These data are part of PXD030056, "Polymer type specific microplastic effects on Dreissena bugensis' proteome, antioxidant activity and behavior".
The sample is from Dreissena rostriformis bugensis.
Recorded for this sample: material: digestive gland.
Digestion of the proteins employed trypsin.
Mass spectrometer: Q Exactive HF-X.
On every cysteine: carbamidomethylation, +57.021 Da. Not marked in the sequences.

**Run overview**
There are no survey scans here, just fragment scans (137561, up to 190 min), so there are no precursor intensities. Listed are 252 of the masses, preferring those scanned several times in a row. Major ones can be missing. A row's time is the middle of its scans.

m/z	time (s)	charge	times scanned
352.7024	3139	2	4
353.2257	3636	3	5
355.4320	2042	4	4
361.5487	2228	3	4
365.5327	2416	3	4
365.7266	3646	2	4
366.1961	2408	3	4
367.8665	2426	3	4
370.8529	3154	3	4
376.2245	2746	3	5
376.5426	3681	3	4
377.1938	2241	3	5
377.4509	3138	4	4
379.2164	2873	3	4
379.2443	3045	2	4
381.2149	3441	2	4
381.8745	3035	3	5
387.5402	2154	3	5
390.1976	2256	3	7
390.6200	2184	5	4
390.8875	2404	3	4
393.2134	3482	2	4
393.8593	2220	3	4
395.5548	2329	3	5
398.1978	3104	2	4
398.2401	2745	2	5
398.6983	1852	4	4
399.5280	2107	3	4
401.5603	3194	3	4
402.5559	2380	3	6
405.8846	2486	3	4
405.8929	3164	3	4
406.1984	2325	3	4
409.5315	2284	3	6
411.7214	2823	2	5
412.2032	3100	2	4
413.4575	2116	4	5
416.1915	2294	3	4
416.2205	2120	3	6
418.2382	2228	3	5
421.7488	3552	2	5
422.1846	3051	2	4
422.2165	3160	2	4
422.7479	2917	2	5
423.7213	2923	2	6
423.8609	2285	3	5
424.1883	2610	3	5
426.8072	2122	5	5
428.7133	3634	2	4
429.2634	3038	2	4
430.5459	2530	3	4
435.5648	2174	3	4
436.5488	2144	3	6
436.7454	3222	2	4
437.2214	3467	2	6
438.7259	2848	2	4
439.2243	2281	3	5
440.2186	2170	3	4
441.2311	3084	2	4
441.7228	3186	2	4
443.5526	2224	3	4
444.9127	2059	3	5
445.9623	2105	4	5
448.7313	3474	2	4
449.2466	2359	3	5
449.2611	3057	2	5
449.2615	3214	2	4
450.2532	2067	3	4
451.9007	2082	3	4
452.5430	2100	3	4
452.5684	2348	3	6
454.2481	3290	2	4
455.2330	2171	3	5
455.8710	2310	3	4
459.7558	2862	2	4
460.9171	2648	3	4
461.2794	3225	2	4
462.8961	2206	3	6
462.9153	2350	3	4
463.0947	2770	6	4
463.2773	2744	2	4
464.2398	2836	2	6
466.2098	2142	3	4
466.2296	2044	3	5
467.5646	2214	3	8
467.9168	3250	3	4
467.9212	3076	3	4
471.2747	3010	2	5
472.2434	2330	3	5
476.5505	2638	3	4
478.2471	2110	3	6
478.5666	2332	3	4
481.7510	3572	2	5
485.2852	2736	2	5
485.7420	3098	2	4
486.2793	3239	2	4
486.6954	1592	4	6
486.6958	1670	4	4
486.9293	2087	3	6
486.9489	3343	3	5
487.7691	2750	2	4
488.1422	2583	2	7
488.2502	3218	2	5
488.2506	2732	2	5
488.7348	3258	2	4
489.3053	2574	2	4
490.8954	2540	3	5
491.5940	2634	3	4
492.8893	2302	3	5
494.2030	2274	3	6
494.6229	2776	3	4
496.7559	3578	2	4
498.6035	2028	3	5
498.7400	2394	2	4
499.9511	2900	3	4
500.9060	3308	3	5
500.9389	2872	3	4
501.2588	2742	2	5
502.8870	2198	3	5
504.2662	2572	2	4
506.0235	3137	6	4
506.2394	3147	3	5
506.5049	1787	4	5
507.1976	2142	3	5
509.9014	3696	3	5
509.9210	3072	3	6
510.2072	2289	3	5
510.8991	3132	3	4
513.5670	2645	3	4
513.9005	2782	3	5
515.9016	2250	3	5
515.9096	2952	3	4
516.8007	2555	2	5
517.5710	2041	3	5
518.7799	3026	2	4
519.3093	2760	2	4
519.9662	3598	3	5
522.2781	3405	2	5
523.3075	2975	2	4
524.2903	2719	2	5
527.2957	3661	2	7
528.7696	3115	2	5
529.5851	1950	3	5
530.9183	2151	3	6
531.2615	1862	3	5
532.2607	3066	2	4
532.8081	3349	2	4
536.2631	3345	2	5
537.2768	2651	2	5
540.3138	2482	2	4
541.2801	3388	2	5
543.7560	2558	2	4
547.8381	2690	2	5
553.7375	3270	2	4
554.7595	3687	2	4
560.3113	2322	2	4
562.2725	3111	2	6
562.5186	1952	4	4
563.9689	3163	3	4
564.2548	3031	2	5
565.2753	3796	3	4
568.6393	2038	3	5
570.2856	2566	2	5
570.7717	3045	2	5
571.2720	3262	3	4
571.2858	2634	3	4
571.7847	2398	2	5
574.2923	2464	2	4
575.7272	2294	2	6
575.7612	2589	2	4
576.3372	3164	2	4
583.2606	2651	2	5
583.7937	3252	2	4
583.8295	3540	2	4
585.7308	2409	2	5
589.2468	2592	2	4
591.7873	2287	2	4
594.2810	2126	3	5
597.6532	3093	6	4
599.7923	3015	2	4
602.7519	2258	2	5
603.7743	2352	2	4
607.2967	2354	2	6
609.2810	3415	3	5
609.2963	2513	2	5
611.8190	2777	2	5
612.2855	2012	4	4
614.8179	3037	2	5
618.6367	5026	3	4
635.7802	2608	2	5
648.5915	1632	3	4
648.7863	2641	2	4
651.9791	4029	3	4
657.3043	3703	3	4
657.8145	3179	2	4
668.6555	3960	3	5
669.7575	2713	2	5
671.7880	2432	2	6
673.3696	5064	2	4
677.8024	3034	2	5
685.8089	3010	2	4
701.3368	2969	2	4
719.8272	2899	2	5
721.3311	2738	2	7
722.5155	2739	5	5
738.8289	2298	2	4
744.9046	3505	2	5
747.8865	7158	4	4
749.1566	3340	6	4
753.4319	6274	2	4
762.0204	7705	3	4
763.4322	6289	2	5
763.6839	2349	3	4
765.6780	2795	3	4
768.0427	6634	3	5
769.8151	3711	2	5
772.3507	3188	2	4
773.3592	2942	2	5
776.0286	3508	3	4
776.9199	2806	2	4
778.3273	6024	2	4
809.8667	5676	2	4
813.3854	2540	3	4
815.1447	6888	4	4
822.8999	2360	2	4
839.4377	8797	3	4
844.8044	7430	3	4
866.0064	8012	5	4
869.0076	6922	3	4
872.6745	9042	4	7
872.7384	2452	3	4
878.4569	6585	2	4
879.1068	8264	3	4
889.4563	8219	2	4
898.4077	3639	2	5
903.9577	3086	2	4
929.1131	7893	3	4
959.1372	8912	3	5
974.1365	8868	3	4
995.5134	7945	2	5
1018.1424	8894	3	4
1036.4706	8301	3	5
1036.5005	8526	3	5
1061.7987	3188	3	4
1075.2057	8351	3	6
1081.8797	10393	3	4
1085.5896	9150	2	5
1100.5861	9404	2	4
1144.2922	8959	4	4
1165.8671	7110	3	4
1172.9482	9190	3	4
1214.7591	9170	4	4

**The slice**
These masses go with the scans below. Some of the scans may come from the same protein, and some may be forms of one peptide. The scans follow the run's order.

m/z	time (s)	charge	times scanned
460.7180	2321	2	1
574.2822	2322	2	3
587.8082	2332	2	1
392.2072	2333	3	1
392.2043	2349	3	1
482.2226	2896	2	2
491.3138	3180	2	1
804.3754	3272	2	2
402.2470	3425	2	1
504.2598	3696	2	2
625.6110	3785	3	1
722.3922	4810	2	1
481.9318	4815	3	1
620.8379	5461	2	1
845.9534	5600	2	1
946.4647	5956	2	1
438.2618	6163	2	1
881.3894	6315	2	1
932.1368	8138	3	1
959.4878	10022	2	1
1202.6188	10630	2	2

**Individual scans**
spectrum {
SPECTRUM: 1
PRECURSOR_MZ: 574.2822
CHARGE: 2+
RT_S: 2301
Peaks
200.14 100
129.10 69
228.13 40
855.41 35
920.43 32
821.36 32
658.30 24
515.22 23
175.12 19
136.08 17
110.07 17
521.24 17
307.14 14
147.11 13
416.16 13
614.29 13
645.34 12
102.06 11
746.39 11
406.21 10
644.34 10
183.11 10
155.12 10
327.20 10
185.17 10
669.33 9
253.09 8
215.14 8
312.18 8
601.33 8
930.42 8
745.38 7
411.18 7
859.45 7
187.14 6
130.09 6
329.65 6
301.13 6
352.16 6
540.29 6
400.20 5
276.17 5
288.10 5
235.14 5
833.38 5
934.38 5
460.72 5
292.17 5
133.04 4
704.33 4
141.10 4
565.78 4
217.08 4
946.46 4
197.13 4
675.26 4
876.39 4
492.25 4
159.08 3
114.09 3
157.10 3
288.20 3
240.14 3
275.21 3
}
Peptide call: NIVYHDVCK (99%)
Protein: Glyoxylate reductase/hydroxypyruvate reductase (DPMN_168429, A0A9D4IZM8, Dreissena polymorpha)
Fragment matches: a2 = 200.14, y1-H2O = 129.10, b2 = 228.13, y7 = 920.43, y6 = 821.36, y5 = 658.30, int VYHD = 515.22, Imm-Y = 136.08, Imm-H = 110.07, y4 = 521.24, y2 = 307.14, y1 = 147.11, int YHD = 416.16, y3 = 406.21, b3 = 327.20, int HD = 253.09, y6^2 = 411.18, y1-NH3 = 130.09, y5^2 = 329.65, int YH = 301.13, int HDV = 352.16, int VYH = 400.20, y7^2 = 460.72, Imm-C(cam) = 133.04

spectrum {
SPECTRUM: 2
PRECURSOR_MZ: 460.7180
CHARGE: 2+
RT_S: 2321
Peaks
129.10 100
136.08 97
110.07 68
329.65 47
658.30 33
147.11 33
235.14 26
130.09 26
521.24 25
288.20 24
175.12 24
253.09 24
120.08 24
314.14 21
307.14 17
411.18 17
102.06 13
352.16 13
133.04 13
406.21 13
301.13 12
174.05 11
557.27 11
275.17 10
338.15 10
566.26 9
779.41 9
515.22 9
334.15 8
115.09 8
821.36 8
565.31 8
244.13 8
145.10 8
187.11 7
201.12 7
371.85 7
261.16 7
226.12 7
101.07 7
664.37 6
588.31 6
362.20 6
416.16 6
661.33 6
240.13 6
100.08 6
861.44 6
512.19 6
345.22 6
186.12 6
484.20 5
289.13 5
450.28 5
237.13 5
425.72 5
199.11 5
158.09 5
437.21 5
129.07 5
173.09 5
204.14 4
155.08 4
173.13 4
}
Compared with scan 1, this peptide measures about 227.13 Da lighter. Recurring here: that scan's y1, y2, y3, y4, y5, y5^2, y6 and y6^2.
Peptide call: VYHDVCK (99%)
Protein: Glyoxylate reductase/hydroxypyruvate reductase (DPMN_168429, A0A9D4IZM8, Dreissena polymorpha)
Fragment matches: y1-H2O = 129.10, Imm-Y = 136.08, Imm-H = 110.07, y5^2 = 329.65, y5 = 658.30, y1 = 147.11, a2 = 235.14, y1-NH3 = 130.09, y4 = 521.24, int HD = 253.09, y2 = 307.14, y6^2 = 411.18, int HDV = 352.16, Imm-C(cam) = 133.04, y3 = 406.21, int YH = 301.13, b4 = 515.22, y6 = 821.36, int YHD = 416.16, int HDVC = 512.19, y2-H2O = 289.13

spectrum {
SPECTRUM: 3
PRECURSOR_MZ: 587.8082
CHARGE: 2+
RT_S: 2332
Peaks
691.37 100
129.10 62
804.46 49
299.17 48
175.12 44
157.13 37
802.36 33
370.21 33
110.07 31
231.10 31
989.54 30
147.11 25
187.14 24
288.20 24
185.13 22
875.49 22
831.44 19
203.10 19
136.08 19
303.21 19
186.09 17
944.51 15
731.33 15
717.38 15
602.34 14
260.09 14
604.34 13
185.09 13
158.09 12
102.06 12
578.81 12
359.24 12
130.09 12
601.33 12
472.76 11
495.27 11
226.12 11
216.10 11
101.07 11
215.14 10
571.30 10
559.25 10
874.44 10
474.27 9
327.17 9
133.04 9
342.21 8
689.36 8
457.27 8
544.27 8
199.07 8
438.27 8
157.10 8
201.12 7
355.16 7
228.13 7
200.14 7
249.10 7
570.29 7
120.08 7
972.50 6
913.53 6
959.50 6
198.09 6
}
Peptide call: TEINKDDLAR (99%)
Protein: AAA+ ATPase domain-containing protein (DPMN_169694, A0A9D4DVQ0, Dreissena polymorpha)
Fragment matches: y1 = 175.12, b2 = 231.10, y7 = 831.44, a2 = 203.10, y8 = 944.51, y6 = 717.38, y1-NH3 = 158.09, Imm-E = 102.06, y3 = 359.24, y8^2 = 472.76, y4 = 474.27, y3-NH3 = 342.21

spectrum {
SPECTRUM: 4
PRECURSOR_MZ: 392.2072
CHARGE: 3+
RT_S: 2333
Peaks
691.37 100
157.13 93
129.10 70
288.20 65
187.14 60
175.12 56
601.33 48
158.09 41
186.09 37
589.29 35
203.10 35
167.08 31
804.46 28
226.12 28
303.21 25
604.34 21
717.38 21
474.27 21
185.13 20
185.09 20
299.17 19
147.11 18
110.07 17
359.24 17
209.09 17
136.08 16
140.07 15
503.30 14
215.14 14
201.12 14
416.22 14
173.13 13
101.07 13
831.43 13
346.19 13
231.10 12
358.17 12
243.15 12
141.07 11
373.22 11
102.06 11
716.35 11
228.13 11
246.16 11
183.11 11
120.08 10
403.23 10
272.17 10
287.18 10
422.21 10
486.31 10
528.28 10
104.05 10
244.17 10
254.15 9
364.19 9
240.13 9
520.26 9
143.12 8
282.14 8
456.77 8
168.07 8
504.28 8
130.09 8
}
The same neutral mass as scan 3, at another charge and at about the same time. The peaks in common include scan 3's b2, y1, y3, y4, y6 and y7.
Peptide call: TEINKDDLAR (99%)
Protein: AAA+ ATPase domain-containing protein (DPMN_169694, A0A9D4DVQ0, Dreissena polymorpha)
Fragment matches: y1 = 175.12, y1-NH3 = 158.09, y5 = 589.29, a2 = 203.10, y6 = 717.38, y4 = 474.27, y3 = 359.24, y7^2 = 416.22, y7 = 831.43, b2 = 231.10, int NKD = 358.17, Imm-E = 102.06, y2 = 246.16, y9-H2O^2 = 528.28

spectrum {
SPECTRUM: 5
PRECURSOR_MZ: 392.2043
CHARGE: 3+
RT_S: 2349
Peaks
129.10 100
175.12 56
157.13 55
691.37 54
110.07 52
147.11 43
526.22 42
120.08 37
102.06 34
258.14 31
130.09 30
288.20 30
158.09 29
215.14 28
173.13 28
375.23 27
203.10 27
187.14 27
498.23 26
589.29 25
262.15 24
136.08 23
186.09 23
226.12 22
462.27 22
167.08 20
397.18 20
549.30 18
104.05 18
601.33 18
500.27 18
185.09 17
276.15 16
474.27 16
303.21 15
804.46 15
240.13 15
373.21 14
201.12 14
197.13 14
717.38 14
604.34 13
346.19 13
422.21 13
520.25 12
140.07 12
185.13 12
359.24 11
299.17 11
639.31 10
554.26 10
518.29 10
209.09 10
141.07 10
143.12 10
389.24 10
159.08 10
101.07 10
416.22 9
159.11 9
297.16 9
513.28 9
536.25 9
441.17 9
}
The same precursor as scan 4 and at about the same time. Shared peaks include that scan's y1, y3, y4, y5, y6 and y7^2.
Peptide call: TEINKDDLAR (85%)
Protein: AAA+ ATPase domain-containing protein (DPMN_169694, A0A9D4DVQ0, Dreissena polymorpha)
Fragment matches: y1 = 175.12, Imm-E = 102.06, y1-NH3 = 158.09, a2 = 203.10, y5 = 589.29, y4 = 474.27, y6 = 717.38, y3 = 359.24, y7^2 = 416.22

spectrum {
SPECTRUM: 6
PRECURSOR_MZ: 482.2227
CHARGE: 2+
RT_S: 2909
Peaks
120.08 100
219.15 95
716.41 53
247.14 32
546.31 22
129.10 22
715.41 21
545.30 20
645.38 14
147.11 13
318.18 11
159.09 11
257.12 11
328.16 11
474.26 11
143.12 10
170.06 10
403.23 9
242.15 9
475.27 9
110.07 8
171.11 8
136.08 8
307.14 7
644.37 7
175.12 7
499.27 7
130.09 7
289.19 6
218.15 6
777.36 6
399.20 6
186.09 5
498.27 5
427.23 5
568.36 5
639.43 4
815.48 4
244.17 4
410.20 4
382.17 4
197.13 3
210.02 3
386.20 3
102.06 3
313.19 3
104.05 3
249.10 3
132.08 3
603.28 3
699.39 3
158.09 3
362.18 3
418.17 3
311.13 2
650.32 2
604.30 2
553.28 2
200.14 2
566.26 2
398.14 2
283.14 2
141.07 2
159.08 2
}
Peptide call: unassigned

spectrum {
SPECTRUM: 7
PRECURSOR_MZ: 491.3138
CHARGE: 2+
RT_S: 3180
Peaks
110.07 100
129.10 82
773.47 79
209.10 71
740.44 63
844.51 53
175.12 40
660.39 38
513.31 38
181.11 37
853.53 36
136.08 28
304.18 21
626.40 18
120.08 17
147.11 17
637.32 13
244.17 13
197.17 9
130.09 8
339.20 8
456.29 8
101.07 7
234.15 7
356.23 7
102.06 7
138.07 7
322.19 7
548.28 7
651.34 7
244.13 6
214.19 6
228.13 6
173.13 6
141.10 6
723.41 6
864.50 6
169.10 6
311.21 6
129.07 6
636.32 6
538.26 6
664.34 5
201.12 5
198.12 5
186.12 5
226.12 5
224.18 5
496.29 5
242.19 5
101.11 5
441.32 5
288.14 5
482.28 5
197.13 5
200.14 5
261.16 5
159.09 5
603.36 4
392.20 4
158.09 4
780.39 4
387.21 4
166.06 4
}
Peptide call: KLNIGPAIR (99%)
Protein: RRM domain-containing protein (DPMN_059057, A0A9D4C2V2, Dreissena polymorpha)
Fragment matches: y7 = 740.44, y1 = 175.12, y5 = 513.31, y8 = 853.53, y6 = 626.40, b3-NH3 = 339.20, y4 = 456.29, b3 = 356.23, a2 = 214.19, y7-NH3 = 723.41, int GPA = 226.12, b2-H2O = 224.18, y5-NH3 = 496.29, b2 = 242.19, a1 = 101.11, y1-NH3 = 158.09
Probable second peptide in the scan: HAIPAVAFR, charge 2, m/z 491.29; its peaks: b2 = 209.10, b3 = 322.19, b7 = 660.39, y7 = 773.47, y8 = 844.51

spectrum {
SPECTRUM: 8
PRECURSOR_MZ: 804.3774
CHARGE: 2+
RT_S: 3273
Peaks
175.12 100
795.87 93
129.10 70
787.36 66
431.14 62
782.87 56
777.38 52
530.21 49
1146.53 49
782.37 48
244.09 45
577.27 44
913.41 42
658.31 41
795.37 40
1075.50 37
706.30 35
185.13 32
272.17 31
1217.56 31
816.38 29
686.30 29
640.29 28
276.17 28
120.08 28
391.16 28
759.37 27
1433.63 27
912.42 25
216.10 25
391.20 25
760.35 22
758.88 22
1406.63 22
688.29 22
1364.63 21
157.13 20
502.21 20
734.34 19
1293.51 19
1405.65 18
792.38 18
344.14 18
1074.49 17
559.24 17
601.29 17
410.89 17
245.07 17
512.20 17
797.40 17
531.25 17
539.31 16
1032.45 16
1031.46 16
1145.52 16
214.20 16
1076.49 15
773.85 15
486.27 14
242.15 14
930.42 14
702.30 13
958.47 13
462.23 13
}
Peptide call: KDFALDPDENR[Deamidated]MR (90%)
Protein: Methyl-accepting transducer domain-containing protein (DPMN_177411, A0A9D4IIZ6, Dreissena polymorpha)
Fragment matches: y1 = 175.12, precursor-NH3^2 = 795.87, y9 = 1146.53, precursor-H2O^2 = 795.37, y10 = 1217.56, Imm-F = 120.08, b12 = 1433.63, b3 = 391.20, y11 = 1364.63, a12 = 1405.65, b9 = 1031.46, b10 = 1145.52, b4 = 462.23

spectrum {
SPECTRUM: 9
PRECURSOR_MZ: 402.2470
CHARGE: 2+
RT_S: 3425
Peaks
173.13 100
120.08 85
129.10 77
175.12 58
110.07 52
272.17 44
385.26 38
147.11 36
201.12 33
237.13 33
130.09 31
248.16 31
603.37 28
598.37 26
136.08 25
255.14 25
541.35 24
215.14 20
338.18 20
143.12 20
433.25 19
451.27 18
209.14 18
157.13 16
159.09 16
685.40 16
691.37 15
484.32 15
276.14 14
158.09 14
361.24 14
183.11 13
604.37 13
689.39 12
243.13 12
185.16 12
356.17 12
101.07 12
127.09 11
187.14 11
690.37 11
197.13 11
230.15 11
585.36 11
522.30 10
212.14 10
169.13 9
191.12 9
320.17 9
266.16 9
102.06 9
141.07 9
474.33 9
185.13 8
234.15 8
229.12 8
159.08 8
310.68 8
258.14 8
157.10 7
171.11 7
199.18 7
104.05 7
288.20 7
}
Peptide call: TVELLTK (85%)
Protein: AAA+ ATPase domain-containing protein (DPMN_169694, A0A9D4DVQ0, Dreissena polymorpha)
Fragment matches: a2 = 173.13, y1-H2O = 129.10, y1 = 147.11, b2 = 201.12, y1-NH3 = 130.09, y2 = 248.16, y5 = 603.37, y3 = 361.24, b2-H2O = 183.11, y2-H2O = 230.15, y5-H2O = 585.36, Imm-E = 102.06, y4 = 474.33
Probable second peptide in the scan: HVTIASGGVIPR, charge 3, m/z 402.90; its peaks: y1 = 175.12, b2 = 237.13, y2 = 272.17, b3 = 338.18, b4 = 451.27, y4 = 484.32, b5 = 522.30, y5 = 541.35, y6 = 598.37, y7 = 685.40

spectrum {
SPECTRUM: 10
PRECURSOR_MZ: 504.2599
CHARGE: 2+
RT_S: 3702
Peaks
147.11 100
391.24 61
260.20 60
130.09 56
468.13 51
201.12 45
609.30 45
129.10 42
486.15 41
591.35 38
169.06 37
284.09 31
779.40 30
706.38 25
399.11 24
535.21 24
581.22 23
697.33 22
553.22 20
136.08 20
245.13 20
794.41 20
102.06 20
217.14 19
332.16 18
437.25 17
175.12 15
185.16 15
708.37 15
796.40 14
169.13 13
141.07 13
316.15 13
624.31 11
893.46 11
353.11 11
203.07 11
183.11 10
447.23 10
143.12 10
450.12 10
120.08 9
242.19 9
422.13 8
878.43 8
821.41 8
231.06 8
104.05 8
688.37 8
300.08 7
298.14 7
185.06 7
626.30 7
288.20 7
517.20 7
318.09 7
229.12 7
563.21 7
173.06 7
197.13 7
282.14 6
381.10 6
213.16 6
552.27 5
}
Peptide call: EVAVGDVYR (99%)
Protein: Glyoxylate reductase/hydroxypyruvate reductase (DPMN_168429, A0A9D4IZM8, Dreissena polymorpha)
Fragment matches: a2 = 201.12, y5 = 609.30, y7 = 779.40, Imm-Y = 136.08, a1 = 102.06, y3 = 437.25, y1 = 175.12, y6 = 708.37, b2 = 229.12, b3-H2O = 282.14, y4 = 552.27

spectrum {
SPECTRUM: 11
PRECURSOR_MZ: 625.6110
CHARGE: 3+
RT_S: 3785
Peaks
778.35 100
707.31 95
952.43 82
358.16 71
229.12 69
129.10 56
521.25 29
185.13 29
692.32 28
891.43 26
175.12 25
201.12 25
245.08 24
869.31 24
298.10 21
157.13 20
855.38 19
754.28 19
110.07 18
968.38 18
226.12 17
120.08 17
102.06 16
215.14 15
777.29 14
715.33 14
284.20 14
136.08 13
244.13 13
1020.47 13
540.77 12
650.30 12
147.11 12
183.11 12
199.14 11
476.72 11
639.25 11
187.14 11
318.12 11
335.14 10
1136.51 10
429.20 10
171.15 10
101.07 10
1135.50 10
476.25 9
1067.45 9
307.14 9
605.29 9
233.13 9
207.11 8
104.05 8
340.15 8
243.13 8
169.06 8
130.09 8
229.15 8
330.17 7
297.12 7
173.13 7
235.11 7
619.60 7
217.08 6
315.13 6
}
Peptide call: QGEM[Oxidation]AFDKPYSEETAR (99%)
Protein: AAA+ ATPase domain-containing protein (DPMN_169694, A0A9D4DVQ0, Dreissena polymorpha)
Fragment matches: y8 = 952.43, y6 = 692.32, y1 = 175.12, b3-NH3 = 298.10, y7 = 855.38, Imm-F = 120.08, Imm-E = 102.06, b7-H2O = 777.29, Imm-Y = 136.08, y9^2 = 540.77, y8^2 = 476.72, a1 = 101.07, y4 = 476.25, y5 = 605.29, Imm-M = 104.05, b2-NH3 = 169.06, b3-H2O = 297.12, precursor-H2O^3 = 619.60, b3 = 315.13

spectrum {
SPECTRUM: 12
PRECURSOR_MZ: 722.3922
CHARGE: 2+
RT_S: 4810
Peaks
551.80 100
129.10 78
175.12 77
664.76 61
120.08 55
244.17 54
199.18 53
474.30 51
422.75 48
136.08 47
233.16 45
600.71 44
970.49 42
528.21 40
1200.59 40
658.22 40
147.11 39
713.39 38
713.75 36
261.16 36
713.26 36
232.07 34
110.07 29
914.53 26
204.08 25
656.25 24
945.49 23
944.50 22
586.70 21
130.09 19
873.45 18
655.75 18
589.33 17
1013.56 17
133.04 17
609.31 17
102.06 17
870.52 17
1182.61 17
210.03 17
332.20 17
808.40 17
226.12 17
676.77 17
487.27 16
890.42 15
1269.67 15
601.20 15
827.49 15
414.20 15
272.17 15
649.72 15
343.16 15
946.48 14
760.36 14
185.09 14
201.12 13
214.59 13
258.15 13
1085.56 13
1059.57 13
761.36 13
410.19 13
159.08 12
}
Peptide call: IIDEEVRDIVSR (99%)
Protein: AAA+ ATPase domain-containing protein (DPMN_169694, A0A9D4DVQ0, Dreissena polymorpha)
Fragment matches: y9^2 = 551.80, y1 = 175.12, a2 = 199.18, y4 = 474.30, y7^2 = 422.75, b8 = 970.49, y10-NH3 = 1200.59, precursor-H2O^2 = 713.39, y5 = 589.33, y10^2 = 609.31, Imm-E = 102.06, y8^2 = 487.27, b11 = 1269.67, y9-NH3 = 1085.56

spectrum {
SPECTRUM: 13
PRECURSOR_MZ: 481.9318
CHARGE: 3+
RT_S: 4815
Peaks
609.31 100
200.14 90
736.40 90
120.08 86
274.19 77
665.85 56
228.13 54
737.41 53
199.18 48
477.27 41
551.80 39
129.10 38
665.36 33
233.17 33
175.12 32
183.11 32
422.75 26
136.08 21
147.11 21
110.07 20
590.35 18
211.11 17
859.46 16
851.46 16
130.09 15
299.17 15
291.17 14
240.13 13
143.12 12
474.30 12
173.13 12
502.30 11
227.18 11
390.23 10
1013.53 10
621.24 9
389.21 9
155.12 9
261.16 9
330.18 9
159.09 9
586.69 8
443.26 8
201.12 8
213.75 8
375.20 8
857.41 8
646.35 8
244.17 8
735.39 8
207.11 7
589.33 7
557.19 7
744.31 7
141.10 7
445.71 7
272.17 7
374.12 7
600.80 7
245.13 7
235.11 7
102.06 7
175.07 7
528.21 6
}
Same neutral mass as scan 12, at another charge and at about the same time. Shared peaks include scan 12's y1, y4, y5, y7^2, y9^2 and y10^2.
Peptide call: IIDEEVRDIVSR (99%)
Protein: AAA+ ATPase domain-containing protein (DPMN_169694, A0A9D4DVQ0, Dreissena polymorpha)
Fragment matches: y10^2 = 609.31, y11^2 = 665.85, a2 = 199.18, y9^2 = 551.80, y1 = 175.12, y7^2 = 422.75, y4 = 474.30, b2 = 227.18, y5 = 589.33, int DEE = 374.12, y2-NH3 = 245.13, Imm-E = 102.06
Probable second peptide in the scan: LNFISVGSK, charge 2, m/z 482.78; its peaks: y1 = 147.11, b2 = 228.13, y3 = 291.17, b3 = 375.20, y4 = 390.23, y5 = 477.27, y6 = 590.35, y8 = 851.46

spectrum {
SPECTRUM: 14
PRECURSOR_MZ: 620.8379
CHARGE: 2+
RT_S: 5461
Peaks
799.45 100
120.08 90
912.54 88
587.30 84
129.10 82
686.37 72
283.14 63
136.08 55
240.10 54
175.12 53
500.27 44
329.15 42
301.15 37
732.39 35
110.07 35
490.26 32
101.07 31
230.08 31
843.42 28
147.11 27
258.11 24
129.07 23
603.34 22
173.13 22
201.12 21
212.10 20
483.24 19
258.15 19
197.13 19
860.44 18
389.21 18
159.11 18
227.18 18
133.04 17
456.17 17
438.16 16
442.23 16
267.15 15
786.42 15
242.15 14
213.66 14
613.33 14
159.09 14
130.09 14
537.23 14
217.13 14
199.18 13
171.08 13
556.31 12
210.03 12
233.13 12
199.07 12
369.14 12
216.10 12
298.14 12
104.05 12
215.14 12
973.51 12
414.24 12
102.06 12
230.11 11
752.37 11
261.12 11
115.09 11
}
Peptide call: GDGVILVSPPMR (99%)
Protein: U6 snRNA-associated Sm-like protein LSm3 (LSM3, A0A9D4MQL5, Dreissena polymorpha)
Fragment matches: y7 = 799.45, y8 = 912.54, y5 = 587.30, y6 = 686.37, y1 = 175.12, y4 = 500.27, b4 = 329.15, a4 = 301.15, b3 = 230.08, y4-NH3 = 483.24, b5 = 442.23, Imm-M = 104.05, a5 = 414.24

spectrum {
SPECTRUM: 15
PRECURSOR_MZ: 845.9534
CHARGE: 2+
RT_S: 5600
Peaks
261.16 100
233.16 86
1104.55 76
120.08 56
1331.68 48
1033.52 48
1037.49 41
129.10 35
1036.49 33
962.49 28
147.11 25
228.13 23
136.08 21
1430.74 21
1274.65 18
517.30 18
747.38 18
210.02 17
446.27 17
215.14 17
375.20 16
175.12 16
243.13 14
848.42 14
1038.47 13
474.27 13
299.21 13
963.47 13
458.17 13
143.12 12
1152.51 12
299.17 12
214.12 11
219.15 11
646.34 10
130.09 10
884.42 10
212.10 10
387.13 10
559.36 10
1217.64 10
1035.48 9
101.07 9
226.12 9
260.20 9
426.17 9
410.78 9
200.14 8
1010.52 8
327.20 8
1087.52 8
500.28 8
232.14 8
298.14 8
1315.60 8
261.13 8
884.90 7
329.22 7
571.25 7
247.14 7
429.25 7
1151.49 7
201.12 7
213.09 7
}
Peptide call: IFVGGIAANTTEQELK (99%)
Protein: RRM domain-containing protein (DPMN_059057, A0A9D4C2V2, Dreissena polymorpha)
Fragment matches: b2 = 261.16, a2 = 233.16, y10 = 1104.55, Imm-F = 120.08, y13 = 1331.68, y9 = 1033.52, y1-H2O = 129.10, y8 = 962.49, y1 = 147.11, int GGI = 228.13, y14 = 1430.74, y12 = 1274.65, y4 = 517.30, y6 = 747.38, a5 = 446.27, int EL-CO = 215.14, int EL = 243.13, y7 = 848.42, b5 = 474.27, int GGIA = 299.17, int VGG = 214.12, int FV-CO = 219.15, y5 = 646.34, y1-NH3 = 130.09, y11 = 1217.64, Imm-Q = 101.07, y2 = 260.20, int VGGI = 327.20, y10-NH3 = 1087.52, y4-NH3 = 500.28, int FV = 247.14

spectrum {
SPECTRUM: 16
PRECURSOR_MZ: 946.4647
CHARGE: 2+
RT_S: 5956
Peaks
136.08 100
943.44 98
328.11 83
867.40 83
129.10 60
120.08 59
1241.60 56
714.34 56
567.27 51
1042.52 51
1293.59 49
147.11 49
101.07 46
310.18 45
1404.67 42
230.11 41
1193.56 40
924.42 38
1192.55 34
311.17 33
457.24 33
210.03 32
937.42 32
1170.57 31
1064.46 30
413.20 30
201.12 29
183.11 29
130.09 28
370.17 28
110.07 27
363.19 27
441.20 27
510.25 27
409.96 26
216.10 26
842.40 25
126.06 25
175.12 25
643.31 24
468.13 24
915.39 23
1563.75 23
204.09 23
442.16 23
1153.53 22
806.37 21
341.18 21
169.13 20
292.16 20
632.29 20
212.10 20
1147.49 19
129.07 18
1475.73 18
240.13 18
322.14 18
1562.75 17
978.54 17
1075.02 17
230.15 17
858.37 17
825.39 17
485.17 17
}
Peptide call: VTQSAYAQVTQFGFSEK selected as M+1 (99%)
Protein: AAA+ ATPase domain-containing protein (DPMN_169694, A0A9D4DVQ0, Dreissena polymorpha)
Fragment matches: Imm-Y = 136.08, y8 = 943.44, y1-H2O = 129.10, Imm-F = 120.08, y11 = 1241.60, y6 = 714.34, y5 = 567.27, y9 = 1042.52, y1 = 147.11, Imm-Q = 101.07, y12 = 1404.67, int TQ = 230.11, b3-H2O = 311.17, y10 = 1170.57, b2 = 201.12, b2-H2O = 183.11, y1-NH3 = 130.09, y3 = 363.19, y4 = 510.25, int QS = 216.10, y7 = 842.40, y14 iso1 = 1563.75, y10-NH3 = 1153.53, b6-H2O = 632.29, int TQ-H2O = 212.10, y13 = 1475.73, y14 = 1562.75, y7-NH3 = 825.39

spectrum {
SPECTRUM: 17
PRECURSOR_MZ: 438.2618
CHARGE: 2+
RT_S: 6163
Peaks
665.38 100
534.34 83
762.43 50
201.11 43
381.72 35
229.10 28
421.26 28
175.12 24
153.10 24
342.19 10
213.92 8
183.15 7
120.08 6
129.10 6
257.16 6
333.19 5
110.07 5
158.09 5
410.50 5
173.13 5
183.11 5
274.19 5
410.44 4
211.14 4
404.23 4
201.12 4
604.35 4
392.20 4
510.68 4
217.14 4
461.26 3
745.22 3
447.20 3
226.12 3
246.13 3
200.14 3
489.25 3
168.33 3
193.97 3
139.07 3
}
Peptide call: IPMLFVR (99%)
Protein: U6 snRNA-associated Sm-like protein LSm3 (LSM3, A0A9D4MQL5, Dreissena polymorpha)
Fragment matches: y5 = 665.38, y4 = 534.34, y6 = 762.43, int PM-CO = 201.11, y6^2 = 381.72, int PM = 229.10, y3 = 421.26, y1 = 175.12, b3 = 342.19, a2 = 183.15, Imm-F = 120.08, y2-NH3 = 257.16, y5^2 = 333.19, y1-NH3 = 158.09, y2 = 274.19, b2 = 211.14, y3-NH3 = 404.23, int PMLF = 489.25

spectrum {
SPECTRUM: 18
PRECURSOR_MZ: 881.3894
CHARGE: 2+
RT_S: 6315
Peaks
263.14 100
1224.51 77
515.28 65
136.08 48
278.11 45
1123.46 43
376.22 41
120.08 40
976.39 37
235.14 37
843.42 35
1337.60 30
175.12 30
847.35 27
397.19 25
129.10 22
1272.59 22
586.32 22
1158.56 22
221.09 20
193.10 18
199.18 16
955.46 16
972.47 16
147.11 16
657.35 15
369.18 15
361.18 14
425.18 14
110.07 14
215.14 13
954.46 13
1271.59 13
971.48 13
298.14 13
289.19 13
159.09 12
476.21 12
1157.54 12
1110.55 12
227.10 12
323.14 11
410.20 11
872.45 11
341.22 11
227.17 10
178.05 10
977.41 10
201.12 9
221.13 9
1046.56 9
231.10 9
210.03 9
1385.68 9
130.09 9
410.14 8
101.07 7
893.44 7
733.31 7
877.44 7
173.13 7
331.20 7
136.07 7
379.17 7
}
Peptide call: GYGFITFENQEDADR (99%)
Protein: RRM domain-containing protein (DPMN_059057, A0A9D4C2V2, Dreissena polymorpha)
Fragment matches: y10 = 1224.51, Imm-Y = 136.08, b3 = 278.11, y9 = 1123.46, Imm-F = 120.08, y8 = 976.39, y11 = 1337.60, y1 = 175.12, y7 = 847.35, a4 = 397.19, b2 = 221.09, a2 = 193.10, y3 = 361.18, b4 = 425.18, y4 = 476.21, b10 = 1157.54, Imm-Q = 101.07, y6 = 733.31

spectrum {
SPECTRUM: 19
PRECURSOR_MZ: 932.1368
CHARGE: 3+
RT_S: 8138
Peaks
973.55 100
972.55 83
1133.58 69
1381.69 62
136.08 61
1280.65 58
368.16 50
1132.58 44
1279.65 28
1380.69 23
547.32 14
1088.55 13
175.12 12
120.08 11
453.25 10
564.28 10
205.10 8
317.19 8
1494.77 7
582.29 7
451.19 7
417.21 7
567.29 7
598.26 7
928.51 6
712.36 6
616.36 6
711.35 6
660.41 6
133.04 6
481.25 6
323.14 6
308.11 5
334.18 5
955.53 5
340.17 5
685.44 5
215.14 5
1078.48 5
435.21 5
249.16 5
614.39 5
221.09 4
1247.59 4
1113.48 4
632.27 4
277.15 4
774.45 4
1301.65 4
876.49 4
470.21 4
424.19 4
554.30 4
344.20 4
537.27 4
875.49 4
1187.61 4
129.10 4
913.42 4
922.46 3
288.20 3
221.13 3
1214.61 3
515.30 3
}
Peptide call: KMAALTPGFSGADIMNVCNEAALIAAR selected as M+2 (90%)
Protein: AAA+ ATPase domain-containing protein (DPMN_169694, A0A9D4DVQ0, Dreissena polymorpha)
Fragment matches: b12 iso1 = 1133.58, b12 = 1132.58, y10 = 1088.55, y1 = 175.12, Imm-F = 120.08, y3 = 317.19, y9 = 928.51, b6 = 616.36, Imm-C(cam) = 133.04, y7 = 685.44, y6 = 614.39, b13 = 1247.59, y12 = 1301.65, y11 = 1187.61, b5 = 515.30

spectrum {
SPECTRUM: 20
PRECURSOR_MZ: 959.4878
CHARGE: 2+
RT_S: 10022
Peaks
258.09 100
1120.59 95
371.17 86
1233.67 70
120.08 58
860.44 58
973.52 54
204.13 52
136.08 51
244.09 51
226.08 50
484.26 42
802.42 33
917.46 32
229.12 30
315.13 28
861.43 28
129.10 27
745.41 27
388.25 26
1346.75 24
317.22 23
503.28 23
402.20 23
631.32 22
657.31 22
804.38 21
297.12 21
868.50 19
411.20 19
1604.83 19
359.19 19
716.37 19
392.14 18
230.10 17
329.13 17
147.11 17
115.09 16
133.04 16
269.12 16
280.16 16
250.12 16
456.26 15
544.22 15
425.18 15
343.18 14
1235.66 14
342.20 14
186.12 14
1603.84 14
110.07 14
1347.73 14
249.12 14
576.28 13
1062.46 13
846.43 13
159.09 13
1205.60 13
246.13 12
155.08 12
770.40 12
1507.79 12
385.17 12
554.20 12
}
Peptide call: ENAPCILFIDELDAIGK (99%)
Protein: AAA+ ATPase domain-containing protein (DPMN_169694, A0A9D4DVQ0, Dreissena polymorpha)
Fragment matches: int PC = 258.09, y10 = 1120.59, int PCI = 371.17, y11 = 1233.67, Imm-F = 120.08, y8 = 860.44, y9 = 973.52, y2 = 204.13, b2 = 244.09, b2-H2O = 226.08, int PCIL = 484.26, y14^2 = 802.42, int ID = 229.12, b3 = 315.13, y1-H2O = 129.10, y7 = 745.41, y4 = 388.25, y12 = 1346.75, y3 = 317.22, y5 = 503.28, int PCILF = 631.32, b3-H2O = 297.12, int PC-CO = 230.10, int APC = 329.13, y1 = 147.11, Imm-C(cam) = 133.04, y2-H2O = 186.12, y14 = 1603.84, b5-H2O = 554.20

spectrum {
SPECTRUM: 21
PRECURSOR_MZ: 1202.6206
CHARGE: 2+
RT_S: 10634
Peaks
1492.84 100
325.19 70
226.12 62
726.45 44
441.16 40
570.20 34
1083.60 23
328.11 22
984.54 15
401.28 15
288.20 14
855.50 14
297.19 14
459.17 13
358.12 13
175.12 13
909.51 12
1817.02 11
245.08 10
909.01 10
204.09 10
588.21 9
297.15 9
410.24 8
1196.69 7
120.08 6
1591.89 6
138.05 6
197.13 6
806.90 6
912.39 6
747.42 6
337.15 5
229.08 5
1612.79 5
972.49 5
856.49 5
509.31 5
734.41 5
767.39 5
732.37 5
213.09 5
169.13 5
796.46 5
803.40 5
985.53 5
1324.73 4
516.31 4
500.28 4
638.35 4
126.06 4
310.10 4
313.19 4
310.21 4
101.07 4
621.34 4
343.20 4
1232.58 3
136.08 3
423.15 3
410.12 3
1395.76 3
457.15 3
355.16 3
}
Peptide call: [Acetyl]-ADETEPQVPAQIVEEPLDLIR (99%)
Protein: U6 snRNA-associated Sm-like protein LSm3 (LSM3, A0A9D4MQL5, Dreissena polymorpha)
Fragment matches: y13 = 1492.84, int PQV = 325.19, int PQ = 226.12, y6 = 726.45, b4-H2O = 441.16, b5-H2O = 570.20, y9 = 1083.60, y8 = 984.54, y3 = 401.28, y2 = 288.20, y7 = 855.50, b4 = 459.17, b3 = 358.12, y1 = 175.12, y16^2 iso1 = 909.51, y16 = 1817.02, int DE = 245.08, y16^2 = 909.01, b5 = 588.21, int PAQ = 297.15, int PAQI = 410.24, y10 = 1196.69, y14 = 1591.89, int VP = 197.13, b8 = 912.39, int EPQ-H2O = 337.15, b2 = 229.08, int PAQIV = 509.31, int VP-CO = 169.13, y14^2 = 796.46, y4 = 516.31, int AQI = 313.19, Imm-Q = 101.07, int PQVPAQ = 621.34, int EPQ = 355.16

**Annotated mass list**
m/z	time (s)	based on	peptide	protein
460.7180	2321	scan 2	VYHDVCK	Glyoxylate reductase/hydroxypyruvate reductase (A0A9D4IZM8)
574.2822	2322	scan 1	NIVYHDVCK	Glyoxylate reductase/hydroxypyruvate reductase (A0A9D4IZM8)
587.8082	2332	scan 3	TEINKDDLAR	AAA+ ATPase domain-containing protein (A0A9D4DVQ0)
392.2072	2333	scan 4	TEINKDDLAR	AAA+ ATPase domain-containing protein (A0A9D4DVQ0)
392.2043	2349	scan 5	TEINKDDLAR	AAA+ ATPase domain-containing protein (A0A9D4DVQ0)
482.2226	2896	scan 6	unknown	-
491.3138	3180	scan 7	KLNIGPAIR	RRM domain-containing protein (A0A9D4C2V2)
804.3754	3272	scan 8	KDFALDPDENR[Deamidated]MR	Methyl-accepting transducer domain-containing protein (A0A9D4IIZ6)
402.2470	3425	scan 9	TVELLTK	AAA+ ATPase domain-containing protein (A0A9D4DVQ0)
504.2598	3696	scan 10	EVAVGDVYR	Glyoxylate reductase/hydroxypyruvate reductase (A0A9D4IZM8)
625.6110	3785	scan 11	QGEM[Oxidation]AFDKPYSEETAR	AAA+ ATPase domain-containing protein (A0A9D4DVQ0)
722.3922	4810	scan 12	IIDEEVRDIVSR	AAA+ ATPase domain-containing protein (A0A9D4DVQ0)
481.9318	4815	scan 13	IIDEEVRDIVSR	AAA+ ATPase domain-containing protein (A0A9D4DVQ0)
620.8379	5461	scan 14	GDGVILVSPPMR	LSM3
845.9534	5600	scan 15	IFVGGIAANTTEQELK	RRM domain-containing protein (A0A9D4C2V2)
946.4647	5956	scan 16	VTQSAYAQVTQFGFSEK selected as M+1	AAA+ ATPase domain-containing protein (A0A9D4DVQ0)
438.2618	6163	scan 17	IPMLFVR	LSM3
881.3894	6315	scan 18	GYGFITFENQEDADR	RRM domain-containing protein (A0A9D4C2V2)
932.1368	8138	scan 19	KMAALTPGFSGADIMNVCNEAALIAAR selected as M+2	AAA+ ATPase domain-containing protein (A0A9D4DVQ0)
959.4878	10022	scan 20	ENAPCILFIDELDAIGK	AAA+ ATPase domain-containing protein (A0A9D4DVQ0)
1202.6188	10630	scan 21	[Acetyl]-ADETEPQVPAQIVEEPLDLIR	LSM3

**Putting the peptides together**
- Scans 1, 2 and 10: 3 peptides of Glyoxylate reductase/hydroxypyruvate reductase (DPMN_168429, A0A9D4IZM8, Dreissena polymorpha). These scans cover residues 177-185 and 317-325 of its 325 residues.
- Scans 3, 4, 5, 9, 11, 12, 13, 16, 19 and 20: 7 peptides of AAA+ ATPase domain-containing protein (DPMN_169694, A0A9D4DVQ0, Dreissena polymorpha). These scans cover residues 394-410, 493-529, 649-665, 676-703 and 708-714 of its 799 residues.
- Scans 7, 15 and 18: 3 peptides of RRM domain-containing protein (DPMN_059057, A0A9D4C2V2, Dreissena polymorpha). These scans cover residues 34-49, 73-87 and 106-114 of its 450 residues.
- Scans 14, 17 and 21: 3 peptides of U6 snRNA-associated Sm-like protein LSm3 (LSM3, A0A9D4MQL5, Dreissena polymorpha). These scans cover residues 2-22 and 82-100 of its 103 residues.